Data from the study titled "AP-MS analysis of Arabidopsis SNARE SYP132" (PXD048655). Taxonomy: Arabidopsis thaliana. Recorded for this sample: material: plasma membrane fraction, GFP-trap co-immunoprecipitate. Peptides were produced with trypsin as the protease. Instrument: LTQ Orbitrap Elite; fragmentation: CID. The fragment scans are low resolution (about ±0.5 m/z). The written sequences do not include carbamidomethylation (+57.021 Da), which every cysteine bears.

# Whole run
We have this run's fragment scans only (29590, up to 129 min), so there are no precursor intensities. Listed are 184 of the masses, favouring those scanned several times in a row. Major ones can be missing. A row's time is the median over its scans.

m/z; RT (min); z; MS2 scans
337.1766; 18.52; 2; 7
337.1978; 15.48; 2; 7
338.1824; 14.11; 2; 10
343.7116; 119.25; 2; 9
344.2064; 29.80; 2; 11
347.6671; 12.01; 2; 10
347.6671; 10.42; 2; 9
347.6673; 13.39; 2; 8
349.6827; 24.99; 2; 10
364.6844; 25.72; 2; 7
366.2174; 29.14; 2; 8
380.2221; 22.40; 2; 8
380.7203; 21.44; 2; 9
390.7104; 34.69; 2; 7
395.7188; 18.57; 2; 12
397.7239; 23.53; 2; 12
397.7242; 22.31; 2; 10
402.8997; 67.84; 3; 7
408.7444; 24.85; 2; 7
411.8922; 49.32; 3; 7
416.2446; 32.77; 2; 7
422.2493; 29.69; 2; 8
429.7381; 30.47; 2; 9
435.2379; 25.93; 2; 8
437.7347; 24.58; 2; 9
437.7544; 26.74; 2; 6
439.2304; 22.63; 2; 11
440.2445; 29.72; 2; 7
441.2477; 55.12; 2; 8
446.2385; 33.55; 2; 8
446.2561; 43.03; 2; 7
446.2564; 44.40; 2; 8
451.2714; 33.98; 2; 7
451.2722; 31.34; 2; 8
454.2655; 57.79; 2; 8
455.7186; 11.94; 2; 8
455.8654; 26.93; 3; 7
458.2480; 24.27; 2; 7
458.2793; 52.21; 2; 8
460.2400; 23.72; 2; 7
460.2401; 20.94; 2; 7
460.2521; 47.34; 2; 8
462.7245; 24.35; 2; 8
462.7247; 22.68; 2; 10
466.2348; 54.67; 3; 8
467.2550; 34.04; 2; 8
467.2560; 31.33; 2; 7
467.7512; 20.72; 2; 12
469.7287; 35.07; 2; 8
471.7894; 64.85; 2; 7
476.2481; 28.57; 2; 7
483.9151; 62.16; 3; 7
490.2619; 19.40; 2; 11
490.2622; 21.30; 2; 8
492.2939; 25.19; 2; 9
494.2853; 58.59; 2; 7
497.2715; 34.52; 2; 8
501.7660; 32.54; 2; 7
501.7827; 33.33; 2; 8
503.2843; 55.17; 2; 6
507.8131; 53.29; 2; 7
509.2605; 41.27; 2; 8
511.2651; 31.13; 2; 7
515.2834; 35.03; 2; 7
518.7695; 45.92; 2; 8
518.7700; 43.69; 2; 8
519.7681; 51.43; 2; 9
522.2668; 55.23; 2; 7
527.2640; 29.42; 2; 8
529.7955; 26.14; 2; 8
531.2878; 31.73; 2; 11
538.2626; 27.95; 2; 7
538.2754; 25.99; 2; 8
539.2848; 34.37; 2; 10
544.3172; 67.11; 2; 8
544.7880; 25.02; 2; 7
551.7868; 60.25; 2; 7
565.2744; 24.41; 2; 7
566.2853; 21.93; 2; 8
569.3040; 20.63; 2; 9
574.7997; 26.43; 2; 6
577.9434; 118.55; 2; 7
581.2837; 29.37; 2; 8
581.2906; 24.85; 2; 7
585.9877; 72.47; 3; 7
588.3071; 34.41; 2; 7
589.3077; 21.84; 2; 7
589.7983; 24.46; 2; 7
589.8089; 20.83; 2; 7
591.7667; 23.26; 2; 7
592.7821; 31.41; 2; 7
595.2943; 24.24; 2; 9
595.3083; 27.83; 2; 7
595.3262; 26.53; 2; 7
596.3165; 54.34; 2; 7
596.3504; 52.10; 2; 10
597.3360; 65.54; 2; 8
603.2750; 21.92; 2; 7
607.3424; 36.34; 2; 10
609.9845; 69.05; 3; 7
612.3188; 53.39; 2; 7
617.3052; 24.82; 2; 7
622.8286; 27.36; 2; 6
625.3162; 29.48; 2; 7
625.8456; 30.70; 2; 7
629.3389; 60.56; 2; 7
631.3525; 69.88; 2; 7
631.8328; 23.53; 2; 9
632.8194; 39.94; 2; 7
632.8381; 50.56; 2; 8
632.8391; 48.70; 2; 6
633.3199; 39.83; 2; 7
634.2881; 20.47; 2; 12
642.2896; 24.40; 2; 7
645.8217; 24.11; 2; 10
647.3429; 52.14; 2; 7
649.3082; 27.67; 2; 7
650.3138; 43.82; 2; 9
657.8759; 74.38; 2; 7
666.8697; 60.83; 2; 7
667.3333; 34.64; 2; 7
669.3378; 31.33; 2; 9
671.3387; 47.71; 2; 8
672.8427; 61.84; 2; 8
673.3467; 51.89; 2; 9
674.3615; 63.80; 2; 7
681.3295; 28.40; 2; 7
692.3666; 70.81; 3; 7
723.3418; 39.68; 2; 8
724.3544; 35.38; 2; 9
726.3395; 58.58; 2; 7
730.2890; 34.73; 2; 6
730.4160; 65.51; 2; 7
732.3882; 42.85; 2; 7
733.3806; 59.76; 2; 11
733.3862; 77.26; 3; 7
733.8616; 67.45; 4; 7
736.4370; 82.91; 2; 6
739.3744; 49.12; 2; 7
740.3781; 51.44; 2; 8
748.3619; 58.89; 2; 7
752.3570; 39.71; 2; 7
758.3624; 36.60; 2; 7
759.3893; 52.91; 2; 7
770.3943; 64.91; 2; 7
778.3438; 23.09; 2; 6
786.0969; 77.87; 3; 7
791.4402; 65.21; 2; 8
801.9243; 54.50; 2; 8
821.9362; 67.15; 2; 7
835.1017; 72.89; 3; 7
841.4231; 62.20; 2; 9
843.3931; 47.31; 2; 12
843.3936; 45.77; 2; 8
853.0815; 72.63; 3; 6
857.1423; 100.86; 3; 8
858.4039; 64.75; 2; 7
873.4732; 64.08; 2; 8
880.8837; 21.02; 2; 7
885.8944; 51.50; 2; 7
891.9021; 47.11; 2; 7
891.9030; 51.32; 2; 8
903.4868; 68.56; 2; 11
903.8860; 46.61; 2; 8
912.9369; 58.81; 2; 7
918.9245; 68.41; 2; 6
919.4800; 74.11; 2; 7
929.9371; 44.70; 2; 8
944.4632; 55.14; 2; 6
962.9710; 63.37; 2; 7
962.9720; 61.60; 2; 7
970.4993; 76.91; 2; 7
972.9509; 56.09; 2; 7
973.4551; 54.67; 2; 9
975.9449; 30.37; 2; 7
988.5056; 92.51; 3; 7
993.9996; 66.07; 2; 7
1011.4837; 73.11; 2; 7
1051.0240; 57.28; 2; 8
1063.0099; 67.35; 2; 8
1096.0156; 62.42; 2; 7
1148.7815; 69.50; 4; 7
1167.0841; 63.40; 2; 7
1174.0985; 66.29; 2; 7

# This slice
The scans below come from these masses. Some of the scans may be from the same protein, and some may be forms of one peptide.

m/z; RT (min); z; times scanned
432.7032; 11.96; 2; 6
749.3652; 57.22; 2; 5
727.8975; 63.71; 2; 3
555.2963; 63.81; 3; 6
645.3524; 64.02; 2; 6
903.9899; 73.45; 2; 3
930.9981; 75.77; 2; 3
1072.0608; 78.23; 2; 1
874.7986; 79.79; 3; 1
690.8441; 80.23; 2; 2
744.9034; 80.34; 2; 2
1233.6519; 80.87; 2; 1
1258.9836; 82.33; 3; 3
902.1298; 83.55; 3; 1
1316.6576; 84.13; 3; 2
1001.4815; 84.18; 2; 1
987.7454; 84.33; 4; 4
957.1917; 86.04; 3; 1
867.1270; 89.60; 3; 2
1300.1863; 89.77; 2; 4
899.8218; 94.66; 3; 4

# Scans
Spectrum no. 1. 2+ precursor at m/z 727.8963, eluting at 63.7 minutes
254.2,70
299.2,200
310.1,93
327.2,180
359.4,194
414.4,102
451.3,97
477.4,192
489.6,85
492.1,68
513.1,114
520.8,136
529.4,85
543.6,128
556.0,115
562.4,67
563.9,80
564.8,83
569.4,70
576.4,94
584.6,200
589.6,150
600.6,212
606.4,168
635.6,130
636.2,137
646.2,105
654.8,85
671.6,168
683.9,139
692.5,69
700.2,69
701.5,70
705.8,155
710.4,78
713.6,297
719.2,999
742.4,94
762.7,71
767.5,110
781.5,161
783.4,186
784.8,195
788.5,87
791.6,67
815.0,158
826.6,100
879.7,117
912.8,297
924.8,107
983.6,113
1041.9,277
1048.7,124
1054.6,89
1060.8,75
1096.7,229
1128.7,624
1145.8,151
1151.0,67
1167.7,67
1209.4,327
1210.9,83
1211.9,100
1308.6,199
Peak annotations: a_2 299.2 | b_2 327.2 | y_3 359.4 | b_3 414.4 | y_5 600.6 | b_5 671.6 | y_6 713.6 | parent-H2O++ 719.2 | b_6 742.4 | y_7 784.8 | y_8 912.8 | b_8 983.6 | y_9 1041.9 | b_9 1096.7 | y_10 1128.7
Putative peptide: YYSEQAIQIIVK
ID confidence: 99%
Protein: Probable phosphoglucomutase, cytoplasmic 2 (At1g70730, Q9SGC1)

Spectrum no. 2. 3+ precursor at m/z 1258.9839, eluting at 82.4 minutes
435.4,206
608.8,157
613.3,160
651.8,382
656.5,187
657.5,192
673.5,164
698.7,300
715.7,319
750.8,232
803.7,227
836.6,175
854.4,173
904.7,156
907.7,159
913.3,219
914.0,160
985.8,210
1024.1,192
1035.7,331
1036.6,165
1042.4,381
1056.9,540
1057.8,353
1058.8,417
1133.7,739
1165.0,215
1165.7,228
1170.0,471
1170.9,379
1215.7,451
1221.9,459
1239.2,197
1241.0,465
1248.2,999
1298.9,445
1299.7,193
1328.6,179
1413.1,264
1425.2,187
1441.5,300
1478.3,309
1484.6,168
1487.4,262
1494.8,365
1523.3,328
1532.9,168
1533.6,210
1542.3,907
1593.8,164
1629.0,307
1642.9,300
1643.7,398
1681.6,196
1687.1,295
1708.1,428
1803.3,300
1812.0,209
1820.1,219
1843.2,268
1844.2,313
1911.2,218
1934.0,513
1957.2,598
Peak annotations: y_6 715.7 | b_17++ 854.4 | y_9 985.8 | y_10 1056.9 | y_10 iso1 1057.8 | y_11 1170.0 | y_11 iso1 1170.9 | b_25++ 1239.2 | y_12 1298.9 | y_12 iso1 1299.7 | b_15 1494.8 | b_16 1593.8 | b_18 1820.1 | y_18 1843.2 | y_18 iso1 1844.2
Putative peptide: GGYTISDDSSGNKPDVILIGTGSELEIAAQAAEVLRK
ID confidence: 90%
Protein: Transketolase-1, chloroplastic (TKL-1, Q8RWV0)

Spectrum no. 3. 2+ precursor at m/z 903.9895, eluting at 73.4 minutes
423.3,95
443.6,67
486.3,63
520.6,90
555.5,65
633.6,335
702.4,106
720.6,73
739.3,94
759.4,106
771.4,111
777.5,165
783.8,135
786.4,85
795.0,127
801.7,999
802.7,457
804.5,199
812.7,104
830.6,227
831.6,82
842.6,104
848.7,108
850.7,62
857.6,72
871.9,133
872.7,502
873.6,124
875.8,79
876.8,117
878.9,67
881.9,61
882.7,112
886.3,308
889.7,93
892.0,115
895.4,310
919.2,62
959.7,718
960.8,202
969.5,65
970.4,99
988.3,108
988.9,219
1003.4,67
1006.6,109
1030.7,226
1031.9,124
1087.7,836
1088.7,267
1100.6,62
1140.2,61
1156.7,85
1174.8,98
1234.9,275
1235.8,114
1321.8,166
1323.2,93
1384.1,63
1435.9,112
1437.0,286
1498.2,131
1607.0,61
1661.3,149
Peak annotations: y_3 423.3 | b_5 486.3 | b_6-H2O 555.5 | y_5 633.6 | b_7-H2O 702.4 | b_7 720.6 | b_8-H2O 759.4 | b_8 777.5 | y_7 801.7 | y_7 iso1 802.7 | b_9-H2O 830.6 | b_9 848.7 | y_8 872.7 | y_8 iso1 873.6 | parent-H2O++ 895.4 | y_9 959.7 | y_9 iso1 960.8 | b_11 1006.6 | y_10 1030.7 | y_11 1087.7 | y_11 iso1 1088.7 | b_13-H2O 1156.7 | b_13 1174.8 | y_12 1234.9 | y_12 iso1 1235.8 | y_13 1321.8 | y_14 1437.0 | y_16 1607.0
Putative peptide: SIGIN[Deamidated]SFGASAPAPLLYK
ID confidence: 95%
Protein: Transketolase-1, chloroplastic (TKL-1, Q8RWV0)

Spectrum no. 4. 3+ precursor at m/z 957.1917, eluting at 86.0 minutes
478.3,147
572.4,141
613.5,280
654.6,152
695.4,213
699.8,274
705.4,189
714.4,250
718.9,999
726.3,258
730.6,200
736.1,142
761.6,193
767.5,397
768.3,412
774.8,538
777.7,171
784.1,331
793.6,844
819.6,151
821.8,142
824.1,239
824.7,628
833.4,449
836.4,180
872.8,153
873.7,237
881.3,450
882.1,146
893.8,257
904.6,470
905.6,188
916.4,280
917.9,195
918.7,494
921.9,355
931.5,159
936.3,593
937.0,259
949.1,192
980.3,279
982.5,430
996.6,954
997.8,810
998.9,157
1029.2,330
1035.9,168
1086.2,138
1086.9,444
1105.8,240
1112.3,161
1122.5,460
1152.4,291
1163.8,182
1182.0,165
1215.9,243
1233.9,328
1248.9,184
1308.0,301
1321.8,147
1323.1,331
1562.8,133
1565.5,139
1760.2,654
Peak annotations: b_15++ 824.1 | b_17++ 937.0 | y_9 996.6 | y_20++ 1086.2 | y_24++ 1321.8 | y_14 1562.8 | b_16 1760.2
Putative peptide: LLVDWAVDSGLHLVQLLPVNDTSVHK as its M+1 isotope
ID confidence: 35%
Protein: 4-alpha-glucanotransferase DPE2 (DPE2, Q8RXD9), if the peptide is right

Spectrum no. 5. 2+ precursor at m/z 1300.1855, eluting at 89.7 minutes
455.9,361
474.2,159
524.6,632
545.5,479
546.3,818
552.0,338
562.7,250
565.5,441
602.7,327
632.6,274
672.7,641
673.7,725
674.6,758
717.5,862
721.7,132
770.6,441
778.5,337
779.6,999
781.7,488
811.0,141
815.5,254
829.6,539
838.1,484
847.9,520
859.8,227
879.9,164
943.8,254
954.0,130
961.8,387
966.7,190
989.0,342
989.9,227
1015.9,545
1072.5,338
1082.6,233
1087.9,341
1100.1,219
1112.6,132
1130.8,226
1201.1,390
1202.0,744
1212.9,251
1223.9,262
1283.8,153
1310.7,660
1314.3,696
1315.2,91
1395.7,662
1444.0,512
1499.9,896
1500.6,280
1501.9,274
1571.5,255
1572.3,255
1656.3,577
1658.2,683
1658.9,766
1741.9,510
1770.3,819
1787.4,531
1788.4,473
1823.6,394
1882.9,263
Peak annotations: y_5 545.5 | y_6 673.7 | y_16++ 829.6 | y_8 859.8 | b_9-H2O 1082.6 | y_10 1087.9 | y_11 1201.1 | y_14 1499.9 | y_16 1658.2 | y_17 1787.4 | y_17 iso1 1788.4
Putative peptide: LYEFFLESAGEILVEADKLGISR
ID confidence: 99%
Protein: Allene oxide synthase, chloroplastic (CYP74A, Q96242)

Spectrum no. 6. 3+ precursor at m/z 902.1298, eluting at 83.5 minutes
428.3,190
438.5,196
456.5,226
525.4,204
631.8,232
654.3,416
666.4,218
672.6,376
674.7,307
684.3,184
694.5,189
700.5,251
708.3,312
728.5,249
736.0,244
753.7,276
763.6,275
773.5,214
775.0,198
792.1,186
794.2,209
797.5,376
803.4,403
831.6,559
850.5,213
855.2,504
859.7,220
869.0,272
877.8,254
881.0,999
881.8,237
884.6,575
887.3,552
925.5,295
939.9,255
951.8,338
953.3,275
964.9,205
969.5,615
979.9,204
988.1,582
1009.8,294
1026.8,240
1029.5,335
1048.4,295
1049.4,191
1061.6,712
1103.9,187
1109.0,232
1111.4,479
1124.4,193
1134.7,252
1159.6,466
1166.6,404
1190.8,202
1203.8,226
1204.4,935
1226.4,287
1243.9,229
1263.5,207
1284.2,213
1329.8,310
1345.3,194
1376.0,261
Peak annotations: y_4 438.5 | y_5 525.4 | b_13++ 631.8 | y_6 654.3 | b_16++ 773.5 | b_17-H2O++ or y_24+++ 859.7 | b_17++ 869.0 | y_9 969.5 | y_10 1159.6 | y_22++ 1203.8 | y_12 1329.8
Putative peptide: AGGIGEVM[Oxidation]PAHILLGIW[Trp->Kynurenin]SEVESPGHK
ID confidence: 40%
Protein: ATP-dependent Clp protease ATP-binding subunit CLPT2, chloroplastic (CLPT2, Q8GW78), if the peptide is right

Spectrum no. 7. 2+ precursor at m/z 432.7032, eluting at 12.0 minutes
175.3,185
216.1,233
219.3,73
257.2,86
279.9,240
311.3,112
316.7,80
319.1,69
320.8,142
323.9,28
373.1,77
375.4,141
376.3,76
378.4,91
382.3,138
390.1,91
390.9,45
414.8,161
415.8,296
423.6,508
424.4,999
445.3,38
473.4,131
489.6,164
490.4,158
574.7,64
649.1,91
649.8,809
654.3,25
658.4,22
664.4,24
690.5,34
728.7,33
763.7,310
Peak annotations: y_1 175.3 | b_2 216.1 | y_3 375.4 | y_6++ 382.3 | parent-H2O++ 423.6 | b_4-NH3 473.4 | y_4 489.6 | y_5 649.8 | b_6 690.5 | y_6 763.7
Putative peptide: TNCNTVR
ID confidence: 95%
Protein: Non-specific lipid-transfer protein 2 (LTP2, Q9S7I3) (or a close relative)

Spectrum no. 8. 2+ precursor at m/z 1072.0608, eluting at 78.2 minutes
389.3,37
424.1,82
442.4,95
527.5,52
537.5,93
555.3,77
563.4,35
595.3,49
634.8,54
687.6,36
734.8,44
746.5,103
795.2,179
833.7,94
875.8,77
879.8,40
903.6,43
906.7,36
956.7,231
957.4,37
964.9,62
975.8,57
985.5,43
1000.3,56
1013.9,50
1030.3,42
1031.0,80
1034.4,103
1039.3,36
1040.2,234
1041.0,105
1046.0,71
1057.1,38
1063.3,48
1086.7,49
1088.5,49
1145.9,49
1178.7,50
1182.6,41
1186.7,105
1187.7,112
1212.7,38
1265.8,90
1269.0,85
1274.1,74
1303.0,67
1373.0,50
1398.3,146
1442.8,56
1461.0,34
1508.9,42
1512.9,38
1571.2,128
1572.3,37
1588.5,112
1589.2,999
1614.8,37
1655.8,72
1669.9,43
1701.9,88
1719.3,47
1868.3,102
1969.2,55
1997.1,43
Peak annotations: y_3-H2O 389.3 | b_5 442.4 | a_6 527.5 | b_6-H2O 537.5 | b_6 555.3 | y_6 746.5 | y_13++ 795.2 | y_7 875.8 | y_16++ 956.7 | y_17++ 1000.3 | parent-H2O++ 1063.3 | y_9 1178.7 | b_12 1269.0 | y_13 1589.2 | y_14 1701.9 | b_16-H2O 1719.3 | b_17 1868.3 | a_18 1969.2 | b_18 1997.1
Putative peptide: SGSPLIPLAEFREPEIMEK
ID confidence: 99%
Protein: hypothetical protein (AXX17_At3g48390, A0A384LEC5)

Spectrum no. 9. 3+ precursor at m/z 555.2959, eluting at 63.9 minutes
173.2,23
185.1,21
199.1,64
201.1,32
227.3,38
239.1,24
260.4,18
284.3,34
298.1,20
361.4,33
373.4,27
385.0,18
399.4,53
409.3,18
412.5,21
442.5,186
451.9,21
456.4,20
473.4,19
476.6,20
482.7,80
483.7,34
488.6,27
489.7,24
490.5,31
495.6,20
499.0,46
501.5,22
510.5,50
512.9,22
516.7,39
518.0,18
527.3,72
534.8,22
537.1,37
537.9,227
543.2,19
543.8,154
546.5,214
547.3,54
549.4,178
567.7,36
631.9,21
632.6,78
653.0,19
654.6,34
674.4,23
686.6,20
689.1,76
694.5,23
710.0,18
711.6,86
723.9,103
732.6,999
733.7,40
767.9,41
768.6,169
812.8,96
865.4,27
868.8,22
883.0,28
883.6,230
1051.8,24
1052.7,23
Peak annotations: nothing assigned
Putative peptide: no confident match

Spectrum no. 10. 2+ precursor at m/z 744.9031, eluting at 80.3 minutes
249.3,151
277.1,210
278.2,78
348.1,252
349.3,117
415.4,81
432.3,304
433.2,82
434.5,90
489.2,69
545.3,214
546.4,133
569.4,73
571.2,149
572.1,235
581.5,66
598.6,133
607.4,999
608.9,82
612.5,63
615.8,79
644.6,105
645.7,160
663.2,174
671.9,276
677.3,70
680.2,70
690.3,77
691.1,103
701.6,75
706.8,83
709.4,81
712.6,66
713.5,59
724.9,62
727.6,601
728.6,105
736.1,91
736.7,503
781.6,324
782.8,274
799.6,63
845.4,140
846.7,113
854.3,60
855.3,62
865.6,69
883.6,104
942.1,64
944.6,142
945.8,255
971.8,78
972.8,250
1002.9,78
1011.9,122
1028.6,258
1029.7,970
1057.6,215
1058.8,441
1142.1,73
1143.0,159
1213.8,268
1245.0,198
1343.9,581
Peak annotations: a_2 249.3 | b_2 277.1 | b_3 348.1 | y_3 432.3 | y_3 iso1 433.2 | y_4 545.3 | y_5 644.6 | b_11++ or y_11++ 671.9 | b_6-H2O 690.3 | parent-H2O++ 736.1 | y_6 781.6 | b_7 845.4 | b_8 944.6 | y_8 1028.6 | b_9 1057.6
Putative peptide: FEALGW[Trp->Kynurenin]HVIWVK
ID confidence: 90%
Protein: Transketolase-1, chloroplastic (TKL-1, Q8RWV0) (or a close relative)

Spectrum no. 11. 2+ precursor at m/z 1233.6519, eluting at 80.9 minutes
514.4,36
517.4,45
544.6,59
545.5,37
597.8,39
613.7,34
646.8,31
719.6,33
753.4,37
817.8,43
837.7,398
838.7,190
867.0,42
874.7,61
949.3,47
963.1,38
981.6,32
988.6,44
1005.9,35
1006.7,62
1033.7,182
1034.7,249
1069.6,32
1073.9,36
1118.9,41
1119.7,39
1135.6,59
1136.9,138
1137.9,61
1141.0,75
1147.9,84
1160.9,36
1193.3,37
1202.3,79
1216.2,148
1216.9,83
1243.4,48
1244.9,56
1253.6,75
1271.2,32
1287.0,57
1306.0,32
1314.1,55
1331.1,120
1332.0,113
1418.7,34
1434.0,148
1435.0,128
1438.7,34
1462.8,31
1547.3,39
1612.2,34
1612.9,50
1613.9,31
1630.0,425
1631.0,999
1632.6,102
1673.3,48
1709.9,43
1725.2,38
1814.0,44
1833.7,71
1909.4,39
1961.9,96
Peak annotations: b_4 514.4 | y_7 837.7 | y_7 iso1 838.7 | a_9 1005.9 | b_9 1033.7 | y_10 1136.9 | y_10 iso1 1137.9 | b_12 1331.1 | b_12 iso1 1332.0 | y_13 1434.0 | y_13 iso1 1435.0 | b_15-NH3 1612.9 | b_15-NH3 iso1 1613.9 | b_15 1630.0 | b_17 1814.0
Putative peptide: REVEVGSYLPLSPSDPSFVLFK
ID confidence: 90%
Protein: PsbP domain-containing protein 6, chloroplastic (PPD6, Q9LXX5)

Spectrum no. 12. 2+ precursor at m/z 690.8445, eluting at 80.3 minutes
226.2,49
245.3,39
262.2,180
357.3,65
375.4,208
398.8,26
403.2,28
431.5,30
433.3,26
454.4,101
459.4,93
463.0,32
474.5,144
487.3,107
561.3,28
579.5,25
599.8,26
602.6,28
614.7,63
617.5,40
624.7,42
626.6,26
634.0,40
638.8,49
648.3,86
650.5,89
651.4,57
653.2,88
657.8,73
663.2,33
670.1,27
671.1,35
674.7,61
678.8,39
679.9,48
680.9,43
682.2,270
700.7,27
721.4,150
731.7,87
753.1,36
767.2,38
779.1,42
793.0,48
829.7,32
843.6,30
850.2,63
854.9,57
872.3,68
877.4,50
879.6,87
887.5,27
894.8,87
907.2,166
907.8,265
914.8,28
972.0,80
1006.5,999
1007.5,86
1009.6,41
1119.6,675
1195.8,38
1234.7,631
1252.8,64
Peak annotations: y_3-H2O 357.3 | y_3 375.4 | b_9++ 454.4 | y_4 474.5 | parent-H2O++ 682.2 | y_6 721.4 | y_8 879.6 | b_9 907.8 | b_10 1006.5 | b_10 iso1 1007.5 | y_11 1195.8
Putative peptide: ANKSTSAW[Trp->Kynurenin]GVEAR
ID confidence: 40%
Protein: Asparagine synthetase [glutamine-hydrolyzing] 2 (ASN2, Q9LV77) (or a close relative), if the peptide is right

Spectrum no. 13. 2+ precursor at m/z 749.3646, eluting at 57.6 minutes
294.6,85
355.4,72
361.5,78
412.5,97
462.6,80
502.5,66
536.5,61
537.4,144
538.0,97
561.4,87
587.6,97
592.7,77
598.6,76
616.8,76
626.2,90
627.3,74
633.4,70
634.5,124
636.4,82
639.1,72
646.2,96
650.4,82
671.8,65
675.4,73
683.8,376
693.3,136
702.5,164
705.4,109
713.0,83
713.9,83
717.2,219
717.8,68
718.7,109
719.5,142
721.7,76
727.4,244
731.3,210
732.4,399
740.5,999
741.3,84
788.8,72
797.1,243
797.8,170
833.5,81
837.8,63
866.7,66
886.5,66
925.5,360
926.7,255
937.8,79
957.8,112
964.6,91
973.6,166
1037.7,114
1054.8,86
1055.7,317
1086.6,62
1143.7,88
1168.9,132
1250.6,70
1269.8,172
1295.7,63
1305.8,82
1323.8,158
Peak annotations: y_3 361.5 | y_6 634.5 | parent-H2O++ 740.5 | y_7 797.8 | y_8 926.7 | y_9-H2O 1037.7 | y_9 1055.7 | y_10 1168.9 | b_11 1250.6 | y_11 1269.8 | a_12 1323.8
Putative peptide: MPTLEEYGTN[Deamidated]LTK
ID confidence: 85%
Protein: Chaperone protein ClpC1, chloroplastic (CLPC1, Q9FI56) (or a close relative)

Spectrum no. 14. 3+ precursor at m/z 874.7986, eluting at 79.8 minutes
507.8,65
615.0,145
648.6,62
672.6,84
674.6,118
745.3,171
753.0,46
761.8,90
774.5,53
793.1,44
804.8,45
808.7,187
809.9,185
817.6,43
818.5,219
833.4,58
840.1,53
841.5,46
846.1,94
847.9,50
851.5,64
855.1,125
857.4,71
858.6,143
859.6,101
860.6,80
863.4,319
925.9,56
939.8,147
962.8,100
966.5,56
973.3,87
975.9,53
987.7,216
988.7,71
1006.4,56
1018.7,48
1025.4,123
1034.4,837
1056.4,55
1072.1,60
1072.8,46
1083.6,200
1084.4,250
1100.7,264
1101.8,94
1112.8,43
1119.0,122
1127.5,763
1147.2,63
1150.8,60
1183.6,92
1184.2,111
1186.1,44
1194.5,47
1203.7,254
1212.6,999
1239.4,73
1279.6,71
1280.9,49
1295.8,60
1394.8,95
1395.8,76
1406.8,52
Peak annotations: nothing assigned
Putative peptide: unidentified

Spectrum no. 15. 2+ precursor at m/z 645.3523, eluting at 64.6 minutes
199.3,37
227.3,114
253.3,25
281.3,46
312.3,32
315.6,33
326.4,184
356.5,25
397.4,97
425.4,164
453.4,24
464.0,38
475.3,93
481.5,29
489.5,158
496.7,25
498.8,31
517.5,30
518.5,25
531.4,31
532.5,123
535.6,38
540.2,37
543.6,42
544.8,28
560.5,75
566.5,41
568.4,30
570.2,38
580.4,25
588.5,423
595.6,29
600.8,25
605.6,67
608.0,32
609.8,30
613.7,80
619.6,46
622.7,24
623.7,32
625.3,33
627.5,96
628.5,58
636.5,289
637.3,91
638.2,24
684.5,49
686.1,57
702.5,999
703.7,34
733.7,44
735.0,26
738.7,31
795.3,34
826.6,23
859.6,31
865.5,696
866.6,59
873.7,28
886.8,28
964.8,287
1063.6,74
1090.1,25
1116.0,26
Peak annotations: nothing assigned
Putative peptide: unknown

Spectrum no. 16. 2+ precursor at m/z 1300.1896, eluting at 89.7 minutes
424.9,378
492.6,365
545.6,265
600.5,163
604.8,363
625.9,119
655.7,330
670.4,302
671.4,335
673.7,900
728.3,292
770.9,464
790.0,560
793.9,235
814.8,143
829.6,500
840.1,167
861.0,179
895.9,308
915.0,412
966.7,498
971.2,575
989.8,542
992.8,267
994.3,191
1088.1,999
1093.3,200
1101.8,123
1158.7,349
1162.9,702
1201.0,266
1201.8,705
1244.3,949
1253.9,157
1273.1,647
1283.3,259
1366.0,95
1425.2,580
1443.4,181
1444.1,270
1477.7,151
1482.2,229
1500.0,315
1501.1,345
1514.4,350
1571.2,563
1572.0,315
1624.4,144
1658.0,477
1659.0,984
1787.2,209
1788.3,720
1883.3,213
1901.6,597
Same precursor as scan 5 and at about the same time. Recurring here: that scan's y_5, y_6, y_10, y_11, y_14, y_16, y_16++ and y_17.
Peak annotations: y_5 545.6 | y_6 673.7 | y_16++ 829.6 | y_10 1088.1 | y_11 1201.0 | y_14-H2O 1482.2 | y_14 1500.0 | y_14 iso1 1501.1 | y_15 1571.2 | y_15 iso1 1572.0 | y_16 1658.0 | y_17 1787.2 | y_18-NH3 1883.3
Putative peptide: LYEFFLESAGEILVEADKLGISR
ID confidence: 90%
Protein: Allene oxide synthase, chloroplastic (CYP74A, Q96242)

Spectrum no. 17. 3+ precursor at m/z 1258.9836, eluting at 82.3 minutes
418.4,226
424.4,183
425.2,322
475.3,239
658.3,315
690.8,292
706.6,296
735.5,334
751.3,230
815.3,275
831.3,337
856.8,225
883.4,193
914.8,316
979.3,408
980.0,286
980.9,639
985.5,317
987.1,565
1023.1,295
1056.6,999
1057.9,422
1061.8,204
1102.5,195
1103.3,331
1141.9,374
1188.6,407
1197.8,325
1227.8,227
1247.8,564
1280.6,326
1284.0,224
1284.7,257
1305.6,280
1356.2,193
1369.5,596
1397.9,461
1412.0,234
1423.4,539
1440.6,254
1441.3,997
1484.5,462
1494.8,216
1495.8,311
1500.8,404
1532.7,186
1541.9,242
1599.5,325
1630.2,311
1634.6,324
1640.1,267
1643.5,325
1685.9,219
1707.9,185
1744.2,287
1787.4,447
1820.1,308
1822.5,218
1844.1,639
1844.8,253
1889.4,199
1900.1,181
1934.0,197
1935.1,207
The same precursor as scan 2 and at about the same time. Shared peaks include scan 2's b_15, y_9 and y_10.
Peak annotations: y_20+++ or b_14++ 690.8 | y_13++ 706.6 | y_8 914.8 | y_9 985.5 | y_10 1056.6 | y_13 1412.0 | y_28++ 1440.6 | b_15 1494.8
Putative peptide: GGYTISDDSSGNKPDVILIGTGSELEIAAQAAEVLRK
ID confidence: 60%
Protein: Transketolase-1, chloroplastic (TKL-1, Q8RWV0), if the peptide is right

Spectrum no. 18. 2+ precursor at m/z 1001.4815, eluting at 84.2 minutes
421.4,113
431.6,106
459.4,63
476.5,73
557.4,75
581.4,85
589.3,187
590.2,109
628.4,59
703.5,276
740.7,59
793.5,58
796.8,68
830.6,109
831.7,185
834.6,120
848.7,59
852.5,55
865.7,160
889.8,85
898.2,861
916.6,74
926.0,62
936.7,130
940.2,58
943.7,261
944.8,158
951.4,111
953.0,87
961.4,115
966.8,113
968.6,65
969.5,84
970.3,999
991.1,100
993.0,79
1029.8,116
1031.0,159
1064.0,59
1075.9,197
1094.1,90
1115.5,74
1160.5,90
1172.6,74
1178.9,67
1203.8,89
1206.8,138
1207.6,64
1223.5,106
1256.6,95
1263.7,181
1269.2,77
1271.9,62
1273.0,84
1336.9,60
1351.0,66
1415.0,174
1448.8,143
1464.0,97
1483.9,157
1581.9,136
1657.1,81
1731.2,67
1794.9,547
Peak annotations: b_4 421.4 | y_4-NH3 459.4 | y_4 476.5 | y_5 589.3 | y_7 830.6 | y_8 943.7 | y_8 iso1 944.8 | b_10 1172.6 | y_10-H2O 1203.8 | y_13 1581.9
Putative peptide: AHPDVFNM[Oxidation]MLQILEDGR
ID confidence: 50%
Close rivals: AHPDVFNMM[Oxidation]LQILEDGR, probability 40%
The fragments leave the site open.
Protein: Chaperone protein ClpC1, chloroplastic (CLPC1, Q9FI56) (or a close relative)

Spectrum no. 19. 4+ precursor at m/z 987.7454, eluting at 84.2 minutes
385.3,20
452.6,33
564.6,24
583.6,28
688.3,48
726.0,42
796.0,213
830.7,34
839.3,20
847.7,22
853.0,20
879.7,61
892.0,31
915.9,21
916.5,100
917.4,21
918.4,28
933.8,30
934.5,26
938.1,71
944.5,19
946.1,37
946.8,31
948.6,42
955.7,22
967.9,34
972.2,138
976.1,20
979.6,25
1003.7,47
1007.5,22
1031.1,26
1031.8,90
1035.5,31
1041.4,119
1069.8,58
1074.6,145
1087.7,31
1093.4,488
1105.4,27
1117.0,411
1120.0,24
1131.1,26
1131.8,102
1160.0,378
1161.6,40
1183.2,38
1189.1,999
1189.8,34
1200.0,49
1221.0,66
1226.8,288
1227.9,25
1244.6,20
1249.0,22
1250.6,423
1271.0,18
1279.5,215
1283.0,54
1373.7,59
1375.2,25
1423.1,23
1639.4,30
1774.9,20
Peak annotations: b_4 385.3 | y_17++ 946.1 | y_19++ 1031.1 | y_20++ 1087.7 | y_31+++ 1117.0 | y_21++ 1131.1 | y_32+++ 1160.0 | y_22++ 1189.1 | y_36+++ 1279.5 | b_17 1774.9
Putative peptide: ISALSEAGVIYVMTHDSIGLGEDGPTHQPIEHIASFR
ID confidence: 90%
Protein: Transketolase-1, chloroplastic (TKL-1, Q8RWV0)

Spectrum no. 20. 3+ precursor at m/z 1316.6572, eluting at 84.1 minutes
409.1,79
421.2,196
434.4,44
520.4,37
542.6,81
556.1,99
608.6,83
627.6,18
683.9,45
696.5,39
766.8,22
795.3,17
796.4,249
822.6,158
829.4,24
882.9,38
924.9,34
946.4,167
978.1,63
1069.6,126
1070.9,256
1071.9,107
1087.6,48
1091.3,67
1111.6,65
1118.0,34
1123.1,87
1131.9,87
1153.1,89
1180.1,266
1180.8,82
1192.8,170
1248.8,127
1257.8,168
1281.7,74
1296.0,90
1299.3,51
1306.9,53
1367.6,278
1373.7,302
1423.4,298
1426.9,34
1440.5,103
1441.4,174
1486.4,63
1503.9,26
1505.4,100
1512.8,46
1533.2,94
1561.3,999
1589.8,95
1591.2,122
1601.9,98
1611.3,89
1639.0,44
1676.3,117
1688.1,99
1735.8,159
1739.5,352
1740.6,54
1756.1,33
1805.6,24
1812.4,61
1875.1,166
Peak annotations: y_3 409.1 | y_13++ 766.8 | y_17++ 946.4 | y_9 1069.6 | b_27-H2O++ or b_27-NH3++ 1367.6 | b_28++ 1440.5 | y_14 1589.8 | y_30++ 1639.0
Putative peptide: ISALSEAGVIYVMTHDSIGLGEDGPTHQPIEHIASFR
ID confidence: 90%
Protein: Transketolase-1, chloroplastic (TKL-1, Q8RWV0)

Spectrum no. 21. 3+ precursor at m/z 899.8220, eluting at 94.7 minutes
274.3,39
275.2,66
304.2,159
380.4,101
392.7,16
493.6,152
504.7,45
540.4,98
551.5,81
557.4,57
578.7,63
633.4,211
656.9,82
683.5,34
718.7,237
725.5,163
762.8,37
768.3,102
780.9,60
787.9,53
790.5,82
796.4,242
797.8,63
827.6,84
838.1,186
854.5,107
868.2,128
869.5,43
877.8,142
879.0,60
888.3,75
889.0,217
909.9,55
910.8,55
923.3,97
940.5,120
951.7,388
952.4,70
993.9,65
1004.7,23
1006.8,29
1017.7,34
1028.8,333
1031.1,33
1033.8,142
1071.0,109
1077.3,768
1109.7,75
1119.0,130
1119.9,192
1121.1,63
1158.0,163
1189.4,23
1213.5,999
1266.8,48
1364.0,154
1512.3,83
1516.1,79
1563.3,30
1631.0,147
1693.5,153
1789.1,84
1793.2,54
Peak annotations: y_2 274.3 | b_3 304.2 | y_5 633.4 | b_6 683.5 | y_6 762.8 | b_7 796.4 | y_7 877.8 | y_16++ 951.7 | b_9 1006.8 | y_9 1119.0 | b_10 1119.9 | b_10 iso1 1121.1 | b_11 1266.8 | y_15 1789.1
Putative peptide: DSTIEHLLPIFLSLLKDEFPDVR
ID confidence: 99%
Protein: Serine/threonine-protein phosphatase 2A 65 kDa regulatory subunit A alpha isoform (PP2AA1, Q38845)

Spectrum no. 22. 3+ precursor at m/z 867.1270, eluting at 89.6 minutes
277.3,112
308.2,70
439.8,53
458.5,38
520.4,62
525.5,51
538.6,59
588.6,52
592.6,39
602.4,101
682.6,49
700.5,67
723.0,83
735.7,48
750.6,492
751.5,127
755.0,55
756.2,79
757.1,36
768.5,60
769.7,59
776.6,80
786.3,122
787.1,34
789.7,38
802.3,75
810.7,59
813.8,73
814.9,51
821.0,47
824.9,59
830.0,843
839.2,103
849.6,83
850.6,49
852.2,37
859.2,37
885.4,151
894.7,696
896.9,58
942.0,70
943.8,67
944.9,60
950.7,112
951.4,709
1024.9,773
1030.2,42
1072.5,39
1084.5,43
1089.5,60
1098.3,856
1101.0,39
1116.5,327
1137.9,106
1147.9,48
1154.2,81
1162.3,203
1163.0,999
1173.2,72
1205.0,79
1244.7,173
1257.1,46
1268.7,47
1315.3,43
Peak annotations: b_2 or b_4++ 277.3 | y_14++ 750.6 | y_15++ 786.3 | y_16++ 830.0 | y_17-H2O++ or y_17-NH3++ 885.4 | y_18++ 950.7 | b_19++ 1084.5 | y_21++ 1162.3 | b_11-H2O 1268.7
Putative peptide: LYEFFLESAGEILVEADKLGISR
ID confidence: 90%
Protein: Allene oxide synthase, chloroplastic (CYP74A, Q96242)

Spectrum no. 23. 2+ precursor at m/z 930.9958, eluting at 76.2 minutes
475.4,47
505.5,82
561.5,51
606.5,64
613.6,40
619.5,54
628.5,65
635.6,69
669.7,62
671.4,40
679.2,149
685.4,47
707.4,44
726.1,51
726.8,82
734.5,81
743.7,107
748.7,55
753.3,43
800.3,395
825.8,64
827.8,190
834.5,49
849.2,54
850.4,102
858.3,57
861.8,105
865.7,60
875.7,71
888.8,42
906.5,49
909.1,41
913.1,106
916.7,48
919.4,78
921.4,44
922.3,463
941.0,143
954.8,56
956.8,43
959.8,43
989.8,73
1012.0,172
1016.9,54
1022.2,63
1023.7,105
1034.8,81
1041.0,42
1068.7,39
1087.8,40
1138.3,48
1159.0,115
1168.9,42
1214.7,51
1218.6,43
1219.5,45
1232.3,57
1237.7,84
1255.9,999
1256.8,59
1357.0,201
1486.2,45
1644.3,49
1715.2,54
Peak annotations: b_4 505.5 | b_5 606.5 | y_6 669.7 | y_13++ 679.2 | y_7 726.8 | y_14-H2O++ 734.5 | y_14++ 743.7 | y_15++ 800.3 | y_8 827.8 | parent-H2O++ 922.3 | y_9 941.0 | y_10 1012.0 | b_9-H2O 1016.9 | b_9 1034.8 | y_11 1159.0 | y_12 1255.9 | y_12 iso1 1256.8 | y_13 1357.0 | b_15 1644.3 | b_16 1715.2
Putative peptide: YVLETPFALTGSHNLAK
ID confidence: 99%
Protein: PsbP domain-containing protein 6, chloroplastic (PPD6, Q9LXX5)

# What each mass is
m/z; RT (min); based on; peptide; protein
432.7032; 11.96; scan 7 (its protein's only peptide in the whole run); TNCNTVR; LTP2 (or a close relative) (rests on one peptide)
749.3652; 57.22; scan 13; MPTLEEYGTN[Deamidated]LTK; CLPC1 (or a close relative)
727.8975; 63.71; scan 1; YYSEQAIQIIVK; At1g70730
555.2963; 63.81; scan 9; not assigned; -
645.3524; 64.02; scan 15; not assigned; -
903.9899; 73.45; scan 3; SIGIN[Deamidated]SFGASAPAPLLYK; TKL-1
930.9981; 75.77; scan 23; YVLETPFALTGSHNLAK; PPD6
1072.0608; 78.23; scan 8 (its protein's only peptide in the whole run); SGSPLIPLAEFREPEIMEK; hypothetical protein (A0A384LEC5) (rests on one peptide)
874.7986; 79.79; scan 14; not assigned; -
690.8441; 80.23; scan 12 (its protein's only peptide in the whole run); ANKSTSAW[Trp->Kynurenin]GVEAR (only a guess); ASN2 (or a close relative), if the peptide is right (rests on one peptide)
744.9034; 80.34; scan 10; FEALGW[Trp->Kynurenin]HVIWVK; TKL-1 (or a close relative)
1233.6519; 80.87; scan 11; REVEVGSYLPLSPSDPSFVLFK; PPD6
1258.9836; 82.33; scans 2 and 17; GGYTISDDSSGNKPDVILIGTGSELEIAAQAAEVLRK; TKL-1
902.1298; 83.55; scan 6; AGGIGEVM[Oxidation]PAHILLGIW[Trp->Kynurenin]SEVESPGHK (only a guess); CLPT2, if the peptide is right
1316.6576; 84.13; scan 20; ISALSEAGVIYVMTHDSIGLGEDGPTHQPIEHIASFR; TKL-1
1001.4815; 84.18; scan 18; AHPDVFNM[Oxidation]MLQILEDGR (site uncertain); CLPC1 (or a close relative)
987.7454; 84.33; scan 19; ISALSEAGVIYVMTHDSIGLGEDGPTHQPIEHIASFR; TKL-1
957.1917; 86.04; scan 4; LLVDWAVDSGLHLVQLLPVNDTSVHK as its M+1 isotope (only a guess); DPE2, if the peptide is right
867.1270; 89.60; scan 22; LYEFFLESAGEILVEADKLGISR; CYP74A
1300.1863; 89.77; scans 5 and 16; LYEFFLESAGEILVEADKLGISR; CYP74A
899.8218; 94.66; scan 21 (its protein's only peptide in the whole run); DSTIEHLLPIFLSLLKDEFPDVR; PP2AA1 (rests on one peptide)

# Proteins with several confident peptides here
- Scans 2, 3, 10, 19 and 20: 4 peptides of Transketolase-1, chloroplastic (TKL-1, Q8RWV0). These scans cover residues 283-294, 525-561, 615-651 and 707-724 of its 741 residues. 1 of the peptides could also come from a close relative. Scan 17 may belong here too.
- Scans 11 and 23: 2 peptides of PsbP domain-containing protein 6, chloroplastic (PPD6, Q9LXX5). These scans cover residues 68-89 and 210-226 of its 262 residues.
- Scans 13 and 18: 2 peptides of Chaperone protein ClpC1, chloroplastic (CLPC1, Q9FI56). These scans cover residues 254-266 and 722-738 of its 929 residues. Each could also come from a close relative.